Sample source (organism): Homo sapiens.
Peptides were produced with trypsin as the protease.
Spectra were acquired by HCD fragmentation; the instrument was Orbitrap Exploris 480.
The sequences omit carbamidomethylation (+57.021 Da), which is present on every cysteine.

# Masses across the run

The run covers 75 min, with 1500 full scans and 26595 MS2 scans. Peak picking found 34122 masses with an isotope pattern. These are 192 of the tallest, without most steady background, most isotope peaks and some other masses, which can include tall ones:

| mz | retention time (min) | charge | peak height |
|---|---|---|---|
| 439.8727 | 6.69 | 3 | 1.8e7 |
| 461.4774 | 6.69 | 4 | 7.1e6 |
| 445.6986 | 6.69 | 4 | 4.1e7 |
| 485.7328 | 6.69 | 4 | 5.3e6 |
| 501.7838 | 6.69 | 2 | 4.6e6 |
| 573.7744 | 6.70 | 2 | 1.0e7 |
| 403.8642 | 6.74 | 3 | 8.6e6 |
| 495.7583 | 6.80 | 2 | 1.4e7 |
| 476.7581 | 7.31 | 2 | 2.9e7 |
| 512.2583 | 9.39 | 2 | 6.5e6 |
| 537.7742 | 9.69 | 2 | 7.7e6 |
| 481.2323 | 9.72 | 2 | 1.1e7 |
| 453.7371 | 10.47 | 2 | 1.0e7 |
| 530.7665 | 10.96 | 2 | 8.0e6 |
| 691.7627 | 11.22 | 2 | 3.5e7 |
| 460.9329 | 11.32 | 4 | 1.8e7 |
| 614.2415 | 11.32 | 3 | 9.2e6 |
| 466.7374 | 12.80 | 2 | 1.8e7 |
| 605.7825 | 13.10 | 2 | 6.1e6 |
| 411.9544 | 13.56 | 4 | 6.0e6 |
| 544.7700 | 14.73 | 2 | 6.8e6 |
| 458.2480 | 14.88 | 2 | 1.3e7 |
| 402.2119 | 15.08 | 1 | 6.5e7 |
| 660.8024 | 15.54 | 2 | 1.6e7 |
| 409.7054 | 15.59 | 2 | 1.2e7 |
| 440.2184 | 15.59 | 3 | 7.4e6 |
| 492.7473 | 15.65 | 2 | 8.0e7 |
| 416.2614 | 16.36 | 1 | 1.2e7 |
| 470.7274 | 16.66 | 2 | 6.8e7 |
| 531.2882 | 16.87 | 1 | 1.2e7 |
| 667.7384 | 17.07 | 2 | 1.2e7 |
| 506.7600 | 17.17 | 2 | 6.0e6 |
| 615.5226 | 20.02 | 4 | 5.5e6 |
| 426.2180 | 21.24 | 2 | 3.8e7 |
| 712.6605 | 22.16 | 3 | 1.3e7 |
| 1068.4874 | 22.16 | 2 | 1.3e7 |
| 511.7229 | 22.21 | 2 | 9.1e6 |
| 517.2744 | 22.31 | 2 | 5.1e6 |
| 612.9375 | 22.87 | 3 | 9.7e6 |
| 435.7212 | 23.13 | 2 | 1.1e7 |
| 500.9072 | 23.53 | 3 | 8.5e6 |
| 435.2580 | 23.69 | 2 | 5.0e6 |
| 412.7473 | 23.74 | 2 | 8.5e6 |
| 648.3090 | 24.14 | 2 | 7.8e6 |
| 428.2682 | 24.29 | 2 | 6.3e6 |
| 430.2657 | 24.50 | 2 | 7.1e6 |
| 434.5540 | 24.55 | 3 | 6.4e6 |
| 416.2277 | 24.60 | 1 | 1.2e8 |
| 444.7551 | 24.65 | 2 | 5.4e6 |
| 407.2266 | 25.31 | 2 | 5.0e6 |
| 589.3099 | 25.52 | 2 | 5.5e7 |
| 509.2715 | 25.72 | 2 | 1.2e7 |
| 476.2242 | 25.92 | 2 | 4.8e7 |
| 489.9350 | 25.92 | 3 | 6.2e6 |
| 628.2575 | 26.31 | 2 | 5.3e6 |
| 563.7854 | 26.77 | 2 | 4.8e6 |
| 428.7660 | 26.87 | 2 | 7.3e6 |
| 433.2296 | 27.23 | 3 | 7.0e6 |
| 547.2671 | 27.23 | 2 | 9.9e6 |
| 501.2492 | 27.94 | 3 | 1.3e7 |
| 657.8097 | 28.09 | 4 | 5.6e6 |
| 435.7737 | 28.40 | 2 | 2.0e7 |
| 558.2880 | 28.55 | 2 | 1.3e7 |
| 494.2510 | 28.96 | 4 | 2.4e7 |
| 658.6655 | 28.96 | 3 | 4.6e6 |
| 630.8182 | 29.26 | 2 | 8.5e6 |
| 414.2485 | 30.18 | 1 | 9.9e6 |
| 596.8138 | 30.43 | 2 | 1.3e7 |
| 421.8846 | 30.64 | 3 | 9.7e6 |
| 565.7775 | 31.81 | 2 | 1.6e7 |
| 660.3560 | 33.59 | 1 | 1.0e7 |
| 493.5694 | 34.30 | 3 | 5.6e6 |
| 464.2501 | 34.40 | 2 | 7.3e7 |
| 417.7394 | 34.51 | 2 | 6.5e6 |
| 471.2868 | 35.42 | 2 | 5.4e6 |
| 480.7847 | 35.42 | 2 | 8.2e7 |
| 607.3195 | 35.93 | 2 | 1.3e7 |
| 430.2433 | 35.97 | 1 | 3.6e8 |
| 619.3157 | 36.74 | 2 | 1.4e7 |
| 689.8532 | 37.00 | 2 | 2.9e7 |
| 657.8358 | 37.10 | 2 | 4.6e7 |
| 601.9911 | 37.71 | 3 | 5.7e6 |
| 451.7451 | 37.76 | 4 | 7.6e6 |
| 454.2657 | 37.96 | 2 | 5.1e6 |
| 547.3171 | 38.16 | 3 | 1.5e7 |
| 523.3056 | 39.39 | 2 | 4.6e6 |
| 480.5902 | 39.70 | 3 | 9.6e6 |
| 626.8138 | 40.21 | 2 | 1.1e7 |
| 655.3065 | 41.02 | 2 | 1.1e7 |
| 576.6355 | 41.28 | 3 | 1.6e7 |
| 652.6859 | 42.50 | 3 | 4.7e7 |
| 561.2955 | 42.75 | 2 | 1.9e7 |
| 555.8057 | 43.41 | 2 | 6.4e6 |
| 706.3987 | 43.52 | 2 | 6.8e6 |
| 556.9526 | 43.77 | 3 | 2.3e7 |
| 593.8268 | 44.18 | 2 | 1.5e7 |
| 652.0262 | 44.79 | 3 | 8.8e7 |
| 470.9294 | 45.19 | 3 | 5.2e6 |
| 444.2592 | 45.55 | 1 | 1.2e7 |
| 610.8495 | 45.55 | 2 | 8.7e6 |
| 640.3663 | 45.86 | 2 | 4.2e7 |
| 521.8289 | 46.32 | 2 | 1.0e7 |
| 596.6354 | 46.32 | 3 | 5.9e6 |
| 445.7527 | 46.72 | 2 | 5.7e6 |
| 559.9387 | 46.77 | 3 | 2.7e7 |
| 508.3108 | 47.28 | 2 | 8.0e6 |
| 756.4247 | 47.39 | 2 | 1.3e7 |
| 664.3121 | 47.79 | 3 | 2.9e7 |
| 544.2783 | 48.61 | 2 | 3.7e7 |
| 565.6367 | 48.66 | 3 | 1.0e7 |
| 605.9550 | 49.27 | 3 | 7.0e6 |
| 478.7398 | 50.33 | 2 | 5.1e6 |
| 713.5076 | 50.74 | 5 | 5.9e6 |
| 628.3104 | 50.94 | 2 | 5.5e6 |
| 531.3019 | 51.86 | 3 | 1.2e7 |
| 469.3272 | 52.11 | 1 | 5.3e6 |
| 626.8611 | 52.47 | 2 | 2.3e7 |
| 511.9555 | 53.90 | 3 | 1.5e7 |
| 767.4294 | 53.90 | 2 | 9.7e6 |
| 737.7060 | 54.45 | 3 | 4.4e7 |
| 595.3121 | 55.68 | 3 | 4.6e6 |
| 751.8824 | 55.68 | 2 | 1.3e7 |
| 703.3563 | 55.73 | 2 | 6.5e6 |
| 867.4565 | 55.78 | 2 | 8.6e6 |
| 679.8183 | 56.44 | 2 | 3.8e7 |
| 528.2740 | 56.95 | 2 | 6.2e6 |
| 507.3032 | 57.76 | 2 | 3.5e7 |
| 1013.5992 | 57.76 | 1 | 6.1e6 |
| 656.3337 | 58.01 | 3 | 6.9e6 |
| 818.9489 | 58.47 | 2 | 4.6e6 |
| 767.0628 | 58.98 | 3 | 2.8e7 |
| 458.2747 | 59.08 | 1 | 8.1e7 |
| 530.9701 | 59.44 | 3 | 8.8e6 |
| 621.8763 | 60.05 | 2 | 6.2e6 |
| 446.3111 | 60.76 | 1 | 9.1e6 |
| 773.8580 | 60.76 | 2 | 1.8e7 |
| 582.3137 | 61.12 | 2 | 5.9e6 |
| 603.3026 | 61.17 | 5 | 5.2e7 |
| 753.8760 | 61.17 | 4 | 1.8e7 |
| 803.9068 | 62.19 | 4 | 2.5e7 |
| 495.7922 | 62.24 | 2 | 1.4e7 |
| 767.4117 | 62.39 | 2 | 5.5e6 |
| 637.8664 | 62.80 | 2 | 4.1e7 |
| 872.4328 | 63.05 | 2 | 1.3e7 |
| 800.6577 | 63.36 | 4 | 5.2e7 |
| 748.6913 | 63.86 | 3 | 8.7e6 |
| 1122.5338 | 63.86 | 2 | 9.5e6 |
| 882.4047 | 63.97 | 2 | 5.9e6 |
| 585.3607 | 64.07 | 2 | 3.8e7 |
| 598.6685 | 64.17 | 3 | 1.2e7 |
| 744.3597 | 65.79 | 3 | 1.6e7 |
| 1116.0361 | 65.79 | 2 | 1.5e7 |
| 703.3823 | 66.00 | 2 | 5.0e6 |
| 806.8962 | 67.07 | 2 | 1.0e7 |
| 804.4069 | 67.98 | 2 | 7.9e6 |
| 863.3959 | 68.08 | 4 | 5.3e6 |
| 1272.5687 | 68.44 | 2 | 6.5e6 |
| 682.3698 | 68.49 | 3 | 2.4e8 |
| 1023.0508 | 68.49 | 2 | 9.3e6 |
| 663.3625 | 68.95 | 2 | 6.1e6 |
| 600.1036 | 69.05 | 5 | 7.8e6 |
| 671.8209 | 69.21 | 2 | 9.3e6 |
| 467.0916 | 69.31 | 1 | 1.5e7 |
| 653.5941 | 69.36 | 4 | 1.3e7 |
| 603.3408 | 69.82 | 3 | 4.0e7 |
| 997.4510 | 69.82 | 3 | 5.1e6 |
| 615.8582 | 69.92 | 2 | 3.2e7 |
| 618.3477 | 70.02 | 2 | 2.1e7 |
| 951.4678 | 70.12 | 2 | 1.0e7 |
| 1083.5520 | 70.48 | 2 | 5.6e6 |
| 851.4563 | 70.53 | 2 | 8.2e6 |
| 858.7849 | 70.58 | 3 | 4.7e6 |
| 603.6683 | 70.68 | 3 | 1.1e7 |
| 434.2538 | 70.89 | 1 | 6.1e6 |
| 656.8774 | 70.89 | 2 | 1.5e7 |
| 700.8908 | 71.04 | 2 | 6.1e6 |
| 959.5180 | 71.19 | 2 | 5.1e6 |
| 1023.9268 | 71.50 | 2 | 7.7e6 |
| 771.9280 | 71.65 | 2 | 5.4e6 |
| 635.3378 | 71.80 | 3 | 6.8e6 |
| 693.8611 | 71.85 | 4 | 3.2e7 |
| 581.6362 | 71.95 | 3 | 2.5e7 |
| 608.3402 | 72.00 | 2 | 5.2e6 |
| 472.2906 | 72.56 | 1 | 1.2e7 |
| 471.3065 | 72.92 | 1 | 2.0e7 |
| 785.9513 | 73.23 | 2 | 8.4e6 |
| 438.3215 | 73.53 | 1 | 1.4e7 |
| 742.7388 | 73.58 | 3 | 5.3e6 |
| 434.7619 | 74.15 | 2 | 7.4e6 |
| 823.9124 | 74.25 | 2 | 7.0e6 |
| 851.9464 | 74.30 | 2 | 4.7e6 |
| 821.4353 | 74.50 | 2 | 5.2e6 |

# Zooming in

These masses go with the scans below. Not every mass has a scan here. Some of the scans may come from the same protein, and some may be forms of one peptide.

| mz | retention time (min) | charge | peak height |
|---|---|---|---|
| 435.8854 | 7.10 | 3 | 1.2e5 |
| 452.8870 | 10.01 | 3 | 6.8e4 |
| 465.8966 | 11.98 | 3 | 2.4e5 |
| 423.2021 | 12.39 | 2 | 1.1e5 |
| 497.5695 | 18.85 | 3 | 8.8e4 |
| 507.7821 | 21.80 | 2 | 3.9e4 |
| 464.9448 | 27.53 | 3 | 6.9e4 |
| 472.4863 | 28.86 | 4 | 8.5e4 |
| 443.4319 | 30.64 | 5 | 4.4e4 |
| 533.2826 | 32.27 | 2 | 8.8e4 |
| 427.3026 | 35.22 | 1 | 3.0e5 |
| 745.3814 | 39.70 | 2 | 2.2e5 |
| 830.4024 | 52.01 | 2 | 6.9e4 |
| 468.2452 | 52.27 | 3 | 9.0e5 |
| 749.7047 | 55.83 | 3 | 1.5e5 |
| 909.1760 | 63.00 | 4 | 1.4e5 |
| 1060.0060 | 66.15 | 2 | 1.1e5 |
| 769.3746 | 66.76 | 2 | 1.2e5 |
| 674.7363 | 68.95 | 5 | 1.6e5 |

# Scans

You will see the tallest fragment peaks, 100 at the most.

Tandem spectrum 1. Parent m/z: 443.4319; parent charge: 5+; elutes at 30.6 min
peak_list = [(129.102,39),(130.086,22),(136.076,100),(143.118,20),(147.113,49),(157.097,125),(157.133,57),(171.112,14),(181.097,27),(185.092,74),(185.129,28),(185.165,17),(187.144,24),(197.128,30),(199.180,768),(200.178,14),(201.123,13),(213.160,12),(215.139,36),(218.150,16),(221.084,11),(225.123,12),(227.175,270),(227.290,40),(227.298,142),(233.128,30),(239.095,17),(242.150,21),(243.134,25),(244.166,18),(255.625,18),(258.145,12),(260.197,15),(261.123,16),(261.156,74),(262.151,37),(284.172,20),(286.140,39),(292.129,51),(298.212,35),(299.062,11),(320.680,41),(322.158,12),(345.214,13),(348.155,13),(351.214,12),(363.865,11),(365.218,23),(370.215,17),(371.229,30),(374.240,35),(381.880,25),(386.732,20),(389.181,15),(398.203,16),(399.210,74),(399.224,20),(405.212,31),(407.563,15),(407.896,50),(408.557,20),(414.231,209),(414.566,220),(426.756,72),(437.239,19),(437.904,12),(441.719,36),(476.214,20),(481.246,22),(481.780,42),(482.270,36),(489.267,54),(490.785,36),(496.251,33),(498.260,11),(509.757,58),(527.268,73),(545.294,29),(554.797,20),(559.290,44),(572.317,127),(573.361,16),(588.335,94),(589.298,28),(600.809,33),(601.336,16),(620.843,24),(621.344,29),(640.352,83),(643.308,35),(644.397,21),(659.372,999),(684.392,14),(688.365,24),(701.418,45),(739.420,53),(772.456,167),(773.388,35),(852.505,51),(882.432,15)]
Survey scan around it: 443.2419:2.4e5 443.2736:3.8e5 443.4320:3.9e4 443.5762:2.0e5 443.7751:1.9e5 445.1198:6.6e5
Fragment annotation:
147.113 y1 +K
284.172 y2 +H
496.251 y4 +PD
398.203 y7++ +GLE
882.432 y8 +S
441.719 y8++
498.260 y9++ +I
171.112 b2 +AV
481.246 b9++
509.757 b10++ +G
559.290 b11++ +V
129.102 y1-H2O
130.086 y1-NH3
600.809 b12-H2O++
143.118 a2
Peptide: AVRVPGHEDGVTISGLEPDHK [0.90]
From: Tenascin-X (TNXB, P22105)
Probably co-isolated: SPYQLVLQHSR [z=3] - b2 185.092, y2 262.151, b3 348.155, y3 399.210, b4 476.214, y4 527.268, b5 589.298, y5 640.352, b6 688.365, y6 739.420, y7 852.505

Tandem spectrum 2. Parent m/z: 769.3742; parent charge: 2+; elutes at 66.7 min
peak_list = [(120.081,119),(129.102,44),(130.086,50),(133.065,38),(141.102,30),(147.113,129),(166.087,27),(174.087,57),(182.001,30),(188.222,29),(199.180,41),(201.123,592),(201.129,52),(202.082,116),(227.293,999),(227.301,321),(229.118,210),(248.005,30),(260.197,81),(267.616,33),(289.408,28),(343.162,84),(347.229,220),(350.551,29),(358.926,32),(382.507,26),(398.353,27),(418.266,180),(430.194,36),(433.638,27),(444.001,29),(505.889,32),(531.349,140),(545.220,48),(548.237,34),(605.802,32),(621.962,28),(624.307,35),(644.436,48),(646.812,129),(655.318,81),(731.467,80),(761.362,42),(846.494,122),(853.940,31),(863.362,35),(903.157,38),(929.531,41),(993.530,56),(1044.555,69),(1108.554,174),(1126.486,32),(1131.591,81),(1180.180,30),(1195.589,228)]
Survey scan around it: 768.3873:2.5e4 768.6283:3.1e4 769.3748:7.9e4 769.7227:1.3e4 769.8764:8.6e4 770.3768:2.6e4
Fragment annotation:
147.113 y1 +K
260.197 y2 +L
347.229 y3 +S
418.266 y4 +A
531.349 y5 +L
644.436 y6 +I
731.467 y7 +S
846.494 y8 +D
993.530 y9 +M[Oxidation]
1108.554 y10 +D
1195.589 y11 +S
655.318 y12++ +N
229.118 b2 +DL
343.162 b3 +N
430.194 b4 +S
545.220 b5 +D
129.102 y1-H2O
130.086 y1-NH3
929.531 y9-CH4SO
1044.555 y10-CH4SO
1131.591 y11-CH4SO
646.812 y12-NH3++
201.123 a2
174.087 internal-NS-CO
202.082 internal-NS
Peptide: DLNSDM[Oxidation]DSILASLK [0.99]
From: Trifunctional enzyme subunit alpha, mitochondrial (HADHA, P40939)

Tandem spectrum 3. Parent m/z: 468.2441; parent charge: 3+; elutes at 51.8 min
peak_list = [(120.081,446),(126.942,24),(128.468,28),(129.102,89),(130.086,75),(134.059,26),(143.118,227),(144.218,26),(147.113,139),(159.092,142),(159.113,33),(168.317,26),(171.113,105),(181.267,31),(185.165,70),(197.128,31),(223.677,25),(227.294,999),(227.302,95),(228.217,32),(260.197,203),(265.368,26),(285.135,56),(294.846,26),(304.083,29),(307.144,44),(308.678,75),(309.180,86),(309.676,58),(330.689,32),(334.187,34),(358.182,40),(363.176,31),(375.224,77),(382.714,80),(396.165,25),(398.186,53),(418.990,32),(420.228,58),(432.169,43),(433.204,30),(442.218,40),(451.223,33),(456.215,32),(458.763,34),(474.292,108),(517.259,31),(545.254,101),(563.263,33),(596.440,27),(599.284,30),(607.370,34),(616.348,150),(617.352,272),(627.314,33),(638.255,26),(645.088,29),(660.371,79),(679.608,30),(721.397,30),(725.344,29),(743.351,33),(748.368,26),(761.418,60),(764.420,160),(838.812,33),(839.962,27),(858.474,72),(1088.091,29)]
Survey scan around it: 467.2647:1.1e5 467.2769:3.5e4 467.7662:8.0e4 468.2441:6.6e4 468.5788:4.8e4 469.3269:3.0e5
Fragment annotation:
147.113 y1 +K
260.197 y2 +L
375.224 y3 +D
474.292 y4 +V
660.371 y5 +W
330.689 y5++
761.418 y6 +T
858.474 y7 +P
398.186 b3 +IM[Oxidation]H
545.254 b4 +F
743.351 b6 +PT
129.102 y1-H2O
130.086 y1-NH3
197.128 b2-CH4SO
334.187 b3-CH4SO
725.344 b6-H2O
363.176 b6-H2O++
456.215 b7-H2O++
563.263 b9-H2O++
517.259 a4
432.169 internal-M[Oxidation]HF
599.284 internal-PTWVD
120.081 imm F
159.092 imm W
Peptide: IM[Oxidation]HFPTWVDLK [0.99]
From: ATP-dependent RNA helicase DDX1 (DDX1, Q92499)

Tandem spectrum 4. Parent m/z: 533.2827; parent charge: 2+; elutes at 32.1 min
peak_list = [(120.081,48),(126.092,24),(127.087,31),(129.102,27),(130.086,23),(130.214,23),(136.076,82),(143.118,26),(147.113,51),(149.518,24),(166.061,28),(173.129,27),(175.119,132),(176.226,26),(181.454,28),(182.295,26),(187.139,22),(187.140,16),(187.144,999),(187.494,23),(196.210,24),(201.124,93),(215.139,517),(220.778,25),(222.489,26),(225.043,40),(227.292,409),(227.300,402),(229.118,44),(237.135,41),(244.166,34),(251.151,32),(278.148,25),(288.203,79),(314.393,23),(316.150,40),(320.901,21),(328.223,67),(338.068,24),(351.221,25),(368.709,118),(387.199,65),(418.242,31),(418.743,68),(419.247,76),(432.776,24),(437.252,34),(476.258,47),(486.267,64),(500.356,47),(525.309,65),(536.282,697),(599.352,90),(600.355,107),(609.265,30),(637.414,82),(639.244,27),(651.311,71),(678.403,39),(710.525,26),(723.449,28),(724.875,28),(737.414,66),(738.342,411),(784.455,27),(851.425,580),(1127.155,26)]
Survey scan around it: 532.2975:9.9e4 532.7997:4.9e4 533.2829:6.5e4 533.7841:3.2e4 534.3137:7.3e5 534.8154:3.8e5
Fragment annotation:
175.119 y1 +R
536.282 y4 +PTY
651.311 y5 +D
738.342 y6 +S
851.425 y7 +L
215.139 b2 +TL
328.223 b3 +L
187.144 a2
173.129 internal-LS-CO
201.124 internal-LS
316.150 internal-LSD
136.076 imm Y
Peptide: TLLSDPTYR [0.99]
From: Stress-induced-phosphoprotein 1 (STIP1, P31948)

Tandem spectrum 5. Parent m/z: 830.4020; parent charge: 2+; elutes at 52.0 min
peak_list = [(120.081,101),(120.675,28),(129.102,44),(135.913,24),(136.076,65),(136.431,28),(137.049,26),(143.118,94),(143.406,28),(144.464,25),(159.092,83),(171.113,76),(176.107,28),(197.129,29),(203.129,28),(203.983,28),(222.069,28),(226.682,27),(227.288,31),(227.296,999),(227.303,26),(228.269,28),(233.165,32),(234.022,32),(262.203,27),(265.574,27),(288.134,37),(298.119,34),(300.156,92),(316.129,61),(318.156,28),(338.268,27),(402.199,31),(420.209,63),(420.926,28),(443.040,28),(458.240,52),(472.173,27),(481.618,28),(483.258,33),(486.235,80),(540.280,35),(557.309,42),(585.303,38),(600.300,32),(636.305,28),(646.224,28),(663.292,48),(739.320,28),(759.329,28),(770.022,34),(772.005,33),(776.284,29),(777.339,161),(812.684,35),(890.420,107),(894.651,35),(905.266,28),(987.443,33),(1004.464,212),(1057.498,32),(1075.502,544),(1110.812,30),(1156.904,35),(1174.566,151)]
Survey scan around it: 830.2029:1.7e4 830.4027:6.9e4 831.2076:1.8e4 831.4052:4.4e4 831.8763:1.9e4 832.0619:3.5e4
Fragment annotation:
1004.464 y9
1075.502 y10 +A
1174.566 y11 +V
171.113 b2 +GL
300.156 b3 +E
486.235 b4 +W
585.303 b5 +V
129.102 y1-H2O
987.443 y9-NH3
1057.498 y10-H2O
143.118 a2
458.240 a4
557.309 a5
136.076 imm Y
159.092 imm W
Peptide: GLEWVAVISYDGSNK with a sodium ion in place of a proton (+21.982 Da); the site is not settled [0.40]
From: Immunoglobulin heavy variable 3-30-5 (IGHV3-30-5, P0DP03) (or a close relative), if the peptide is right

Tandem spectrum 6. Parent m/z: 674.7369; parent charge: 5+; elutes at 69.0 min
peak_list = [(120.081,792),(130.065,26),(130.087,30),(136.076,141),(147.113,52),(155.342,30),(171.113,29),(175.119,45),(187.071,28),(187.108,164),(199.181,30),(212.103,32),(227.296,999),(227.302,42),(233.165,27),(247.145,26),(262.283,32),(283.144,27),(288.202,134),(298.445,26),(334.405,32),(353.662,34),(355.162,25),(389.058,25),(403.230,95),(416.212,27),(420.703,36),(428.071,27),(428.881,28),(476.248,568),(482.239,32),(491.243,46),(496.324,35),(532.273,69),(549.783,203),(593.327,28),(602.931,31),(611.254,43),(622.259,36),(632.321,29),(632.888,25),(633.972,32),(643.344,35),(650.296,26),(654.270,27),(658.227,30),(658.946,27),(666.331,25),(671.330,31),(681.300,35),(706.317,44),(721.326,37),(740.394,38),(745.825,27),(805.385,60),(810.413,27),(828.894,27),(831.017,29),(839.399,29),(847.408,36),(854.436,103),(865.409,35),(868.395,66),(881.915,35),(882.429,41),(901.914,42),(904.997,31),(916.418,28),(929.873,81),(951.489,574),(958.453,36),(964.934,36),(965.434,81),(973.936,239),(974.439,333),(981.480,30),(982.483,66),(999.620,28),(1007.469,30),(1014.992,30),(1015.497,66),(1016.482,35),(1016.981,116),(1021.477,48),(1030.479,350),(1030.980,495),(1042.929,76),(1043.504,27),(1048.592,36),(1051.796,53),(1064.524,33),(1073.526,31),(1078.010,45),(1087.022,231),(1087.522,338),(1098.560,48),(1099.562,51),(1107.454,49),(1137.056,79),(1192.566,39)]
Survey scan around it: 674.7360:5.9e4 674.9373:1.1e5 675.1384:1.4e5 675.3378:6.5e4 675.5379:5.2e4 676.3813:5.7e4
Fragment annotation:
147.113 y1 +K
496.324 y4 +LHV
740.394 y6 +ED
854.436 y7 +N
951.489 y8 +P
476.248 y8++
1098.560 y9 +F
549.783 y9++
622.259 b6
721.326 b7 +V
868.395 b8 +F
981.480 b9 +I
491.243 b9++
973.936 b18++
1030.479 b19++ +I
1087.022 b20++ +L
130.087 y1-NH3
482.239 b9-H2O++
964.934 b18-H2O++
1021.477 b19-H2O++
1078.010 b20-H2O++
671.330 precursor-NH3^5
171.113 internal-GI
212.103 internal-PN
247.145 internal-VF
706.317 internal-PNEDLH
120.081 imm F
136.076 imm Y
965.434 b18-H2O++ iso1
974.439 b18++ iso1
1030.980 b19++ iso1
1087.522 b20++ iso1
1099.562 y9 iso1
Peptide: SGPQDHVFIYFTDHGSTGILVFPNEDLHVK [0.90]
From: Legumain (LGMN, Q99538)

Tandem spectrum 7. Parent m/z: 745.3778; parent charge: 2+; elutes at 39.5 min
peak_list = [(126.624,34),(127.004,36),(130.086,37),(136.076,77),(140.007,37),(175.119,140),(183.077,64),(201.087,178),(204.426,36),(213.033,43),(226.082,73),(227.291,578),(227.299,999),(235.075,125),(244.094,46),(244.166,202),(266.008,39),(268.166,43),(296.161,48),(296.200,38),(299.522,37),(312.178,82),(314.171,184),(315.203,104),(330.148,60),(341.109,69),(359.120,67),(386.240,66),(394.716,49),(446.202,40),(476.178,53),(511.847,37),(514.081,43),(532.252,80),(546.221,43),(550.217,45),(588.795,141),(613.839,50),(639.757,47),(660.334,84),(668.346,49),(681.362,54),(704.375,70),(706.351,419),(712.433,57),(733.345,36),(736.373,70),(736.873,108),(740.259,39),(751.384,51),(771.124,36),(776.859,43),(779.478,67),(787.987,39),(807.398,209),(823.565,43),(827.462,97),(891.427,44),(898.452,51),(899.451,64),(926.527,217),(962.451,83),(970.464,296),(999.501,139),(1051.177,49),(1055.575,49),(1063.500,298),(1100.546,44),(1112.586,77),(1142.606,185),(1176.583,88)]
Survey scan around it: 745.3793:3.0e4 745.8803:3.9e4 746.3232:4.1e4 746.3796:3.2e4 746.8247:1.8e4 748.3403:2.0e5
Fragment annotation: nothing assigned
Peptide: none found

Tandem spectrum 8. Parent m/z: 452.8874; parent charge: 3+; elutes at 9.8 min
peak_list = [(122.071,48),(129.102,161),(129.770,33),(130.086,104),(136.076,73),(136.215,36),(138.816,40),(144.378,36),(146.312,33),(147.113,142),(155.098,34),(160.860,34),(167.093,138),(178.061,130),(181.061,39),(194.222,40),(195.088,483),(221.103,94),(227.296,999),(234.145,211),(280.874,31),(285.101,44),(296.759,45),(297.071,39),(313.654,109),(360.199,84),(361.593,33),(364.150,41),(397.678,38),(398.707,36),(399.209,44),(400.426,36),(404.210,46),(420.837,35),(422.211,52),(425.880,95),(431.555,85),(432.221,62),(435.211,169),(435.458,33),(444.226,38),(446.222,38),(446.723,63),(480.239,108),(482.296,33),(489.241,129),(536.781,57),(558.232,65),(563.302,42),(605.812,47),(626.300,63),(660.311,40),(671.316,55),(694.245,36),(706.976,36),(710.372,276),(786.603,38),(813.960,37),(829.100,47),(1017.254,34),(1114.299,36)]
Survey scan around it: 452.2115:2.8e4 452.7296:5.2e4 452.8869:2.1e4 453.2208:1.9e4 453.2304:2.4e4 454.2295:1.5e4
Fragment annotation:
360.199 y3 +GQR
489.241 y4 +E
626.300 y5 +H
313.654 y5++
398.707 y7++ +GL
480.239 y8++ +Y
536.781 y9++ +L
285.101 b2 +M[Oxidation]H
221.103 b2-CH4SO
431.555 precursor-CH4SO+++
136.076 imm Y
Peptide: M[Oxidation]HLYGLHEGQR [0.90]
From: Tenascin-X (TNXB, P22105)

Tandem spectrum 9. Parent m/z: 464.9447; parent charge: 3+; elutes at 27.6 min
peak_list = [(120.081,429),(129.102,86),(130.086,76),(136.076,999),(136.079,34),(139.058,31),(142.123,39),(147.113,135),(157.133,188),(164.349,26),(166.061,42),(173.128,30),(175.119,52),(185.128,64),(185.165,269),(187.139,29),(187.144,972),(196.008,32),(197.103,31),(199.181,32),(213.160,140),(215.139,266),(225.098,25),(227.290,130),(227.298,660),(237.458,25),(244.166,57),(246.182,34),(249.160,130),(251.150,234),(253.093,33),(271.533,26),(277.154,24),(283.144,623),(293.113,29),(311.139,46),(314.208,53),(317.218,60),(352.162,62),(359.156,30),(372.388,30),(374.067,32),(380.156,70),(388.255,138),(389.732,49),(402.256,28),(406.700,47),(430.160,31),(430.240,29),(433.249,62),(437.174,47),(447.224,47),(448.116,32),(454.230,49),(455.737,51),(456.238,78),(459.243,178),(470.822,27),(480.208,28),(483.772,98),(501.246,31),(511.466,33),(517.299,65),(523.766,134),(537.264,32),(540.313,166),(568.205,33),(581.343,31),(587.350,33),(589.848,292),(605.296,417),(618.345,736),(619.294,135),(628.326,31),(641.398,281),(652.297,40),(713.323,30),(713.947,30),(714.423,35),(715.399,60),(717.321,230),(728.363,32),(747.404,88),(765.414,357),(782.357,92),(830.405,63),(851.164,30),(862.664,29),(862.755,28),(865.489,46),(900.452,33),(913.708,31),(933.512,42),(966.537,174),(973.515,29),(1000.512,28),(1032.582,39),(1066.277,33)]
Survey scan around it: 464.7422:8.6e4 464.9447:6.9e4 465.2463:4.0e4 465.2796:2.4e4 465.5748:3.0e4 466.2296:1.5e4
Fragment annotation:
147.113 y1 +K
246.182 y2 +V
244.166 y4++ +QI
641.398 y6 +PG
389.732 y7++ +H
865.489 y8 +S
433.249 y8++
966.537 y9 +T
483.772 y9++
540.313 y10++ +I
589.848 y11++ +V
215.139 b2 +TI
314.208 b3 +V
129.102 y1-H2O
130.086 y1-NH3
187.144 a2
Peptide: TIVITSHPGQIVK [0.99]
From: DnaJ homolog subfamily A member 1 (DNAJA1, P31689)

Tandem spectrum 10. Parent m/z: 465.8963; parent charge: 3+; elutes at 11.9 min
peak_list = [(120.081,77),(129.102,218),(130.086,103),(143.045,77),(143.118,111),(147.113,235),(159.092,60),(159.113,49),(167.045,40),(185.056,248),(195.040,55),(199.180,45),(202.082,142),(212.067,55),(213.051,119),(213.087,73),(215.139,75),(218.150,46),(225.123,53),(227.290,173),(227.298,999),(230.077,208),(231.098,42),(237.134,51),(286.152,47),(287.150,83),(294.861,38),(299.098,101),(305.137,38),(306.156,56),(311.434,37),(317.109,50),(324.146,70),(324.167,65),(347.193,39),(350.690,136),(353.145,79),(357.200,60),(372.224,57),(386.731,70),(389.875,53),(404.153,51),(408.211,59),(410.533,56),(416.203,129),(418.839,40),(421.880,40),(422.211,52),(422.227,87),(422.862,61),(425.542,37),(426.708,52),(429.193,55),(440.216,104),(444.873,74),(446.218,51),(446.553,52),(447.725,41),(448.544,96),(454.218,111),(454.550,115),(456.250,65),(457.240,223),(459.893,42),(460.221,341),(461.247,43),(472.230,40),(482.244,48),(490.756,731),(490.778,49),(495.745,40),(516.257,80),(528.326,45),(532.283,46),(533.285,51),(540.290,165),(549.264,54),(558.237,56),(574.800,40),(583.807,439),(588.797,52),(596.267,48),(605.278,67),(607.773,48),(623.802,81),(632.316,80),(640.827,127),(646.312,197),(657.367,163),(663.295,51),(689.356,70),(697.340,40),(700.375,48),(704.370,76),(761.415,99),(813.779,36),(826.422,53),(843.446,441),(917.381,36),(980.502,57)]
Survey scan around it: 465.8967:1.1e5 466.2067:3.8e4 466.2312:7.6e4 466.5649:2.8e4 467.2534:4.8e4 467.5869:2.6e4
Fragment annotation:
147.113 y1 +K
372.224 y3 +PQ
528.326 y4 +R
657.367 y5 +E
843.446 y6 +W
422.227 y6++
980.502 y7 +H
490.756 y7++
540.290 y8++ +V
583.807 y9++ +S
640.827 y10++ +N
230.077 b2 +DN
317.109 b3 +S
129.102 y1-H2O
130.086 y1-NH3
826.422 y6-NH3
482.244 y7-NH3++
574.800 y9-H2O++
632.316 y10-NH3++
212.067 b2-H2O
213.051 b2-NH3
299.098 b3-H2O
202.082 a2
459.893 precursor-H2O+++
460.221 precursor-NH3+++
306.156 internal-SVH-H2O
324.167 internal-SVH
454.218 internal-WER-H2O
472.230 internal-WER
159.092 imm W
Peptide: DNSVHWERPQK [0.90]
From: Alpha-2-macroglobulin (A2M, P01023)
Probably co-isolated: FRPDM[Oxidation]EEEEAK [z=3] - y2 218.150, y3 347.193, b4 516.257, y5 605.278, b5 663.295

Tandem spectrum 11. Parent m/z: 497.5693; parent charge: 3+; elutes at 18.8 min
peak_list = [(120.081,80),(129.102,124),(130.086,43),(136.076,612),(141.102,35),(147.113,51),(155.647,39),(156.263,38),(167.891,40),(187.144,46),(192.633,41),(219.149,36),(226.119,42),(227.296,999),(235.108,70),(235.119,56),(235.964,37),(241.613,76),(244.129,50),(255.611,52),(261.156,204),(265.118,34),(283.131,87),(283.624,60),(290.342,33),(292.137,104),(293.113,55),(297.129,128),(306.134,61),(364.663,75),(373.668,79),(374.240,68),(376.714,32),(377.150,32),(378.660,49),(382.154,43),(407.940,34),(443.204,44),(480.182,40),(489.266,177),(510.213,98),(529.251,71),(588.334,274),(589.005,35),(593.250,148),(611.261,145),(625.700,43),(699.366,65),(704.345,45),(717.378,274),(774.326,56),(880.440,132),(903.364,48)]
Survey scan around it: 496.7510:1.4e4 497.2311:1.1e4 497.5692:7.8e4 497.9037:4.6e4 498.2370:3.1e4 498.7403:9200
Fragment annotation:
147.113 y1 +K
261.156 y2 +N
374.240 y3 +L
489.266 y4 +D
588.334 y5 +V
717.378 y6 +E
880.440 y7 +Y
235.119 b2 +PH
382.154 b3 +M[Oxidation]
510.213 b4 +Q
255.611 b4++
611.261 b5 +T
306.134 b5++
774.326 b6 +Y
903.364 b7 +E
129.102 y1-H2O
130.086 y1-NH3
244.129 y2-NH3
699.366 y6-H2O
593.250 b5-H2O
297.129 b5-H2O++
378.660 b6-H2O++
265.118 internal-TY
293.113 internal-YE
377.150 internal-M[Oxidation]QT
136.076 imm Y
Peptide: PHM[Oxidation]QTYEVDLNK [0.98]
From: Succinate dehydrogenase [ubiquinone] iron-sulfur subunit, mitochondrial (SDHB, P21912)

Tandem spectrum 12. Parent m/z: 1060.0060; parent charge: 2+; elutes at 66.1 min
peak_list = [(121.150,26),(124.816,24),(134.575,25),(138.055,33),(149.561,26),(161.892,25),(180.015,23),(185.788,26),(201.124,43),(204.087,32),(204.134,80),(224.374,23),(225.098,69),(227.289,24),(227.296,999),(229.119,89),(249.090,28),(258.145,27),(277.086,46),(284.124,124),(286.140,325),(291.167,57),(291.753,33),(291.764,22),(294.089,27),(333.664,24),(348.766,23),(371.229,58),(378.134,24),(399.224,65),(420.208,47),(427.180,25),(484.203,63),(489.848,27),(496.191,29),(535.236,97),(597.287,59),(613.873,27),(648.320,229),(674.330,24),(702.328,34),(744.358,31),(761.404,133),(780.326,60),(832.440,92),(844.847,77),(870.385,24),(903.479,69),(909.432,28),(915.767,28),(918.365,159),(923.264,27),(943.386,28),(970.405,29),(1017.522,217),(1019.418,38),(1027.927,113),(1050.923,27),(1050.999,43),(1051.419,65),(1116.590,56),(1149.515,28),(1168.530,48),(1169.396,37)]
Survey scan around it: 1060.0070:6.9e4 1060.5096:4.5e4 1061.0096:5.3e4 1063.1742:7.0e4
Fragment annotation:
204.134 y2 +GK
291.167 y3 +S
420.208 y4 +E
535.236 y5 +D
648.320 y6 +L
761.404 y7 +I
832.440 y8 +A
903.479 y9 +A
1017.522 y10 +N
1116.590 y11 +V
229.119 b2 +DL
286.140 b3 +G
399.224 b4 +L
702.328 b7 +SES
597.287 b6-H2O
870.385 b9-H2O
201.124 a2
258.145 a3
371.229 a4
1050.999 precursor-H2O++
Peptide: DLGLSESGEDVNAAILDESGK [0.99]
From: Protein disulfide-isomerase A4 (PDIA4, P13667)

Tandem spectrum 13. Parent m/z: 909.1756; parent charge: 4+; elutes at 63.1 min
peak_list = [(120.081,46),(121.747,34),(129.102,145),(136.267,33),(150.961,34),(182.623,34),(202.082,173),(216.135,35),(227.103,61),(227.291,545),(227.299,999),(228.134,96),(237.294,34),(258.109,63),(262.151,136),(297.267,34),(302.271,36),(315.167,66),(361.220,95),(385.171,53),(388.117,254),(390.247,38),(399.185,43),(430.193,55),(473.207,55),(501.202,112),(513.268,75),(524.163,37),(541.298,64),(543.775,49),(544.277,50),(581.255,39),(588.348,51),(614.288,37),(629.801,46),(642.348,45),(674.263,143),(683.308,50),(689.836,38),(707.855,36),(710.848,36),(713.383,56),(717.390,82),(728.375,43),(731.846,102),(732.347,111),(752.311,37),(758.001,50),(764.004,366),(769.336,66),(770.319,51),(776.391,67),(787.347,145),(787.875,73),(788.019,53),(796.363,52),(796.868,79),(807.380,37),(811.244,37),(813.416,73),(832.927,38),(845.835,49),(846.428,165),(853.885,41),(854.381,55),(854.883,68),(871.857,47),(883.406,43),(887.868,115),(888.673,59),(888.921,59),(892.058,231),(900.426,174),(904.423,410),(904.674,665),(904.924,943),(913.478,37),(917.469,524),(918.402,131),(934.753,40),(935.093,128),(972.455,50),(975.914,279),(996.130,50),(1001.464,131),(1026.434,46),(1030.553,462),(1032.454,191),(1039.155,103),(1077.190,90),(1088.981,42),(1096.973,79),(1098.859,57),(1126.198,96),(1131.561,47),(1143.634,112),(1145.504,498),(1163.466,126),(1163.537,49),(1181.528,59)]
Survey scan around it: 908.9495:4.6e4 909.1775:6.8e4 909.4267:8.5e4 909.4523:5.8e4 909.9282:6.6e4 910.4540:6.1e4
Fragment annotation:
543.775 y8++
629.801 y10++ +GD
731.846 y12++ +GF
796.363 y13++ +E
853.885 y14++ +D
918.402 y15++ +E
975.914 y16++ +D
1032.454 y17++ +L
1096.973 y18++ +E
1145.504 y19++ +P
764.004 y19+++
892.058 y23+++
934.753 y24+++ +K
972.455 y25+++ +L
1001.464 y26+++ +S
1039.155 y27+++ +L
258.109 b2 +QE
388.117 b3-NH3
501.202 b4-NH3
614.288 b5-NH3
813.416 b7-H2O
776.391 b14-H2O++
832.927 b15-H2O++
904.423 precursor-H2O++++
904.674 precursor-NH3++++
385.171 internal-PSEA
120.081 imm F
544.277 y8++ iso1
732.347 y12++ iso1
796.868 y13++ iso1
854.381 y14++ iso1
854.883 y14++ iso2
904.924 precursor-NH3++++ iso1
935.093 y24+++ iso1
Peptide: QEM[Oxidation]LLSLKPSEAPELDEDEGFGDWSQRPEQR via the M+1 peak [0.99]
From: Lymphocyte-specific protein 1 (LSP1, P33241)

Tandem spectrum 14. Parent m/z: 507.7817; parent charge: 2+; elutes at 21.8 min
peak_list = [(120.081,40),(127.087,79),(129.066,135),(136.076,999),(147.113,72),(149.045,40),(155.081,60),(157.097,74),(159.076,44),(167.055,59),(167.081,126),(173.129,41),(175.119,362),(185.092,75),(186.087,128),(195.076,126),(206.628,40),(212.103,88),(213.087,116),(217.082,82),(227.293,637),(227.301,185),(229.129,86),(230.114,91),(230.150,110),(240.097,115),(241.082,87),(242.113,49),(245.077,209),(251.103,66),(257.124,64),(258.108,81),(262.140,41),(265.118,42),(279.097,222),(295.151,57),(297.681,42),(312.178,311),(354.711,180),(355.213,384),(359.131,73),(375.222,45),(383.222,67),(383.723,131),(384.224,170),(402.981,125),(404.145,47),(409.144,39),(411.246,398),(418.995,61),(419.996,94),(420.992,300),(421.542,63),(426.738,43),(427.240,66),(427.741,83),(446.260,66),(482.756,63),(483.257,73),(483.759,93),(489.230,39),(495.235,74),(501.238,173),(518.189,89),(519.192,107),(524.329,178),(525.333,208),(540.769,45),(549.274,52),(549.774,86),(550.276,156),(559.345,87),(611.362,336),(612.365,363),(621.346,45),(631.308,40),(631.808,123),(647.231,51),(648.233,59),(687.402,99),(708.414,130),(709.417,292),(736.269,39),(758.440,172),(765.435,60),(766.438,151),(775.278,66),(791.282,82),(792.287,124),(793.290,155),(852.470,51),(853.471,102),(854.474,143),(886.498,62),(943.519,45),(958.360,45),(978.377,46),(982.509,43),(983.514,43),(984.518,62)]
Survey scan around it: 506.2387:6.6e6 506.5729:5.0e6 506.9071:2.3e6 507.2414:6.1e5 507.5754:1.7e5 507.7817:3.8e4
Fragment annotation:
147.113 y1 +K
262.140 y2 +D
375.222 y3 +L
446.260 y4 +A
559.345 y5 +L
687.402 y6 +Q
758.440 y7 +A
886.498 y9 +GA
943.519 y10 +G
129.066 b2 +AG
186.087 b3 +G
257.124 b4 +A
229.129 a4
Peptide: AGGAAQLALDK [0.90]
From: Very long-chain specific acyl-CoA dehydrogenase, mitochondrial (ACADVL, P49748)

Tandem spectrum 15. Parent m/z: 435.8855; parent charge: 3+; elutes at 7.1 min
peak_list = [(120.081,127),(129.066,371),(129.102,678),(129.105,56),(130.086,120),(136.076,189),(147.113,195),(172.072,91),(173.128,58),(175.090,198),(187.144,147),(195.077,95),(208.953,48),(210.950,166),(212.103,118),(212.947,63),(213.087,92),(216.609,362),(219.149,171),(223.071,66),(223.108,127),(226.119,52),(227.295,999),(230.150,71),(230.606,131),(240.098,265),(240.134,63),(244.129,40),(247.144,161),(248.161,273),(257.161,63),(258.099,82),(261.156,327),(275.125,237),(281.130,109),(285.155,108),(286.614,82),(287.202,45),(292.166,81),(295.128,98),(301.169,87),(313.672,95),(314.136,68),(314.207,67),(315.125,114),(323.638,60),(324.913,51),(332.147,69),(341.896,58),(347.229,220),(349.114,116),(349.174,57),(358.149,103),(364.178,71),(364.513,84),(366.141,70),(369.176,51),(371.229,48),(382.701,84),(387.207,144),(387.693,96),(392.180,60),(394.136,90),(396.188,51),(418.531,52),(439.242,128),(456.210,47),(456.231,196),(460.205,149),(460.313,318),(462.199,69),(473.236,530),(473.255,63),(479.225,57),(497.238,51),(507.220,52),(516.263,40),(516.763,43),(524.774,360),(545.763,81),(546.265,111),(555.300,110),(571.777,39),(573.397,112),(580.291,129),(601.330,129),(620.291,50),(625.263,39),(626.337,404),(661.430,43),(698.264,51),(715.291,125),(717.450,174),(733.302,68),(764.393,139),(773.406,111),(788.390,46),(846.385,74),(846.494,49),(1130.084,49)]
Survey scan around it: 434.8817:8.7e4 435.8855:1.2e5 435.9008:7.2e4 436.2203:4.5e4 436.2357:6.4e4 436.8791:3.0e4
Fragment annotation:
147.113 y1 +K
261.156 y2 +N
473.236 y4 +PN[Deamidated]
601.330 y5 +K
301.169 y5++
764.393 y6 +Y
382.701 y6++
439.242 y7++ +I
524.774 y9++ +GN
129.102 y1-H2O
130.086 y1-NH3
244.129 y2-NH3
456.210 y4-NH3
516.263 y9-NH3++
580.291 y10-NH3++
240.098 b2-H2O
285.155 internal-GNI
136.076 imm Y
516.763 y9-NH3++ iso1
Peptide: EQGNIYKPN[Deamidated]NK [0.85]; or EQGNIYKPNN[Deamidated]K [0.10]
The fragments leave the site open.
From: Caveolin-1 (CAV1, Q03135)

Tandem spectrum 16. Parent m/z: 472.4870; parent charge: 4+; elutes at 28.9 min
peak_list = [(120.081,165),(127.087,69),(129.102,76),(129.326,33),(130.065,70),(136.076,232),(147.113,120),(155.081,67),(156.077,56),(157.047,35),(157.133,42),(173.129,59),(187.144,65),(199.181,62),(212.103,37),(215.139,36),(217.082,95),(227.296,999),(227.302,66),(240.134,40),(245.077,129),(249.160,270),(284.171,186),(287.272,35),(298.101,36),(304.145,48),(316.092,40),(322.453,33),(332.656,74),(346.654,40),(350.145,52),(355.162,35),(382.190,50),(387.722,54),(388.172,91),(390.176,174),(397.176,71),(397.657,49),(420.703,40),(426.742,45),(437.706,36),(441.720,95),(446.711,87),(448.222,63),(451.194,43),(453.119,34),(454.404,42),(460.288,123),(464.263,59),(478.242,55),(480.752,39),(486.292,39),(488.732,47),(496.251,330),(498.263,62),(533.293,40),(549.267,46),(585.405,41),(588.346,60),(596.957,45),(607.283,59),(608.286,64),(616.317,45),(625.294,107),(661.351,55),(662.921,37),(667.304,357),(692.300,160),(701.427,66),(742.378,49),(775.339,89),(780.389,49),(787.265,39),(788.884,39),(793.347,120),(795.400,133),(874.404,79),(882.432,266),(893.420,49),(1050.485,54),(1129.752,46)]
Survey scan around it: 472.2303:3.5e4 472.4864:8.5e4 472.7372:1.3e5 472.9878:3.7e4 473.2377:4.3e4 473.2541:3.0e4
Compared with scan 1, the neutral mass is about 326.20 Da lighter. The peaks in common include that scan's y1, y2, y4, y8, y8++ and y9++. Moved by the same mass, divided by the ion's charge: that scan's b10++ to 346.654 (b7++ here).
Fragment annotation:
147.113 y1 +K
284.171 y2 +H
496.251 y4 +PD
625.294 y5 +E
795.400 y7 +GL
882.432 y8 +S
441.720 y8++
498.263 y9++ +I
692.300 b7
346.654 b7++
446.711 b9++ +VT
129.102 y1-H2O
478.242 y4-H2O
607.283 y5-H2O
304.145 y5-H2O++
874.404 b9-H2O
437.706 b9-H2O++
350.145 internal-PDH
Peptide: VPGHEDGVTISGLEPDHK [0.85]
From: Tenascin-X (TNXB, P22105)

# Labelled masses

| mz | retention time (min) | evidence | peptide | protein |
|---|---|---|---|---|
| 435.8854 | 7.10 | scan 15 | EQGNIYKPN[Deamidated]NK (site uncertain) | CAV1 |
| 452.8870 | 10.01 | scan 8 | M[Oxidation]HLYGLHEGQR | TNXB |
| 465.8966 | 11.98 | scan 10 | DNSVHWERPQK | A2M |
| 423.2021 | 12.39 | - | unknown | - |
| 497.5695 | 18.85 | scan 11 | PHM[Oxidation]QTYEVDLNK | SDHB |
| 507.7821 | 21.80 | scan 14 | AGGAAQLALDK | ACADVL |
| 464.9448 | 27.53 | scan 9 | TIVITSHPGQIVK | DNAJA1 |
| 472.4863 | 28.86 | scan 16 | VPGHEDGVTISGLEPDHK | TNXB |
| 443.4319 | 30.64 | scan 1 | AVRVPGHEDGVTISGLEPDHK | TNXB |
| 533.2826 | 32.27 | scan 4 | TLLSDPTYR | STIP1 |
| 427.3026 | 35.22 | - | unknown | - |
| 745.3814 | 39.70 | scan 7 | unknown | - |
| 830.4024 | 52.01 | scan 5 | GLEWVAVISYDGSNK with a sodium ion in place of a proton (+21.982 Da) (unlocalised) (only a guess) | IGHV3-30-5 (or a close relative), if the peptide is right |
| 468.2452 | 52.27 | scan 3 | IM[Oxidation]HFPTWVDLK | DDX1 |
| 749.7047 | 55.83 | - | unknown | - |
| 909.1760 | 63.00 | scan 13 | QEM[Oxidation]LLSLKPSEAPELDEDEGFGDWSQRPEQR via the M+1 peak | LSP1 |
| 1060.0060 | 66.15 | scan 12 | DLGLSESGEDVNAAILDESGK | PDIA4 |
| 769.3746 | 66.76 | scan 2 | DLNSDM[Oxidation]DSILASLK | HADHA |
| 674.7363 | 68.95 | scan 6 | SGPQDHVFIYFTDHGSTGILVFPNEDLHVK | LGMN |

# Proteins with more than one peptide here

- Scans 1, 8 and 16: 3 peptides of Tenascin-X (TNXB, P22105). These scans cover residues 1438-1448 and 2237-2257 of its 4244 residues.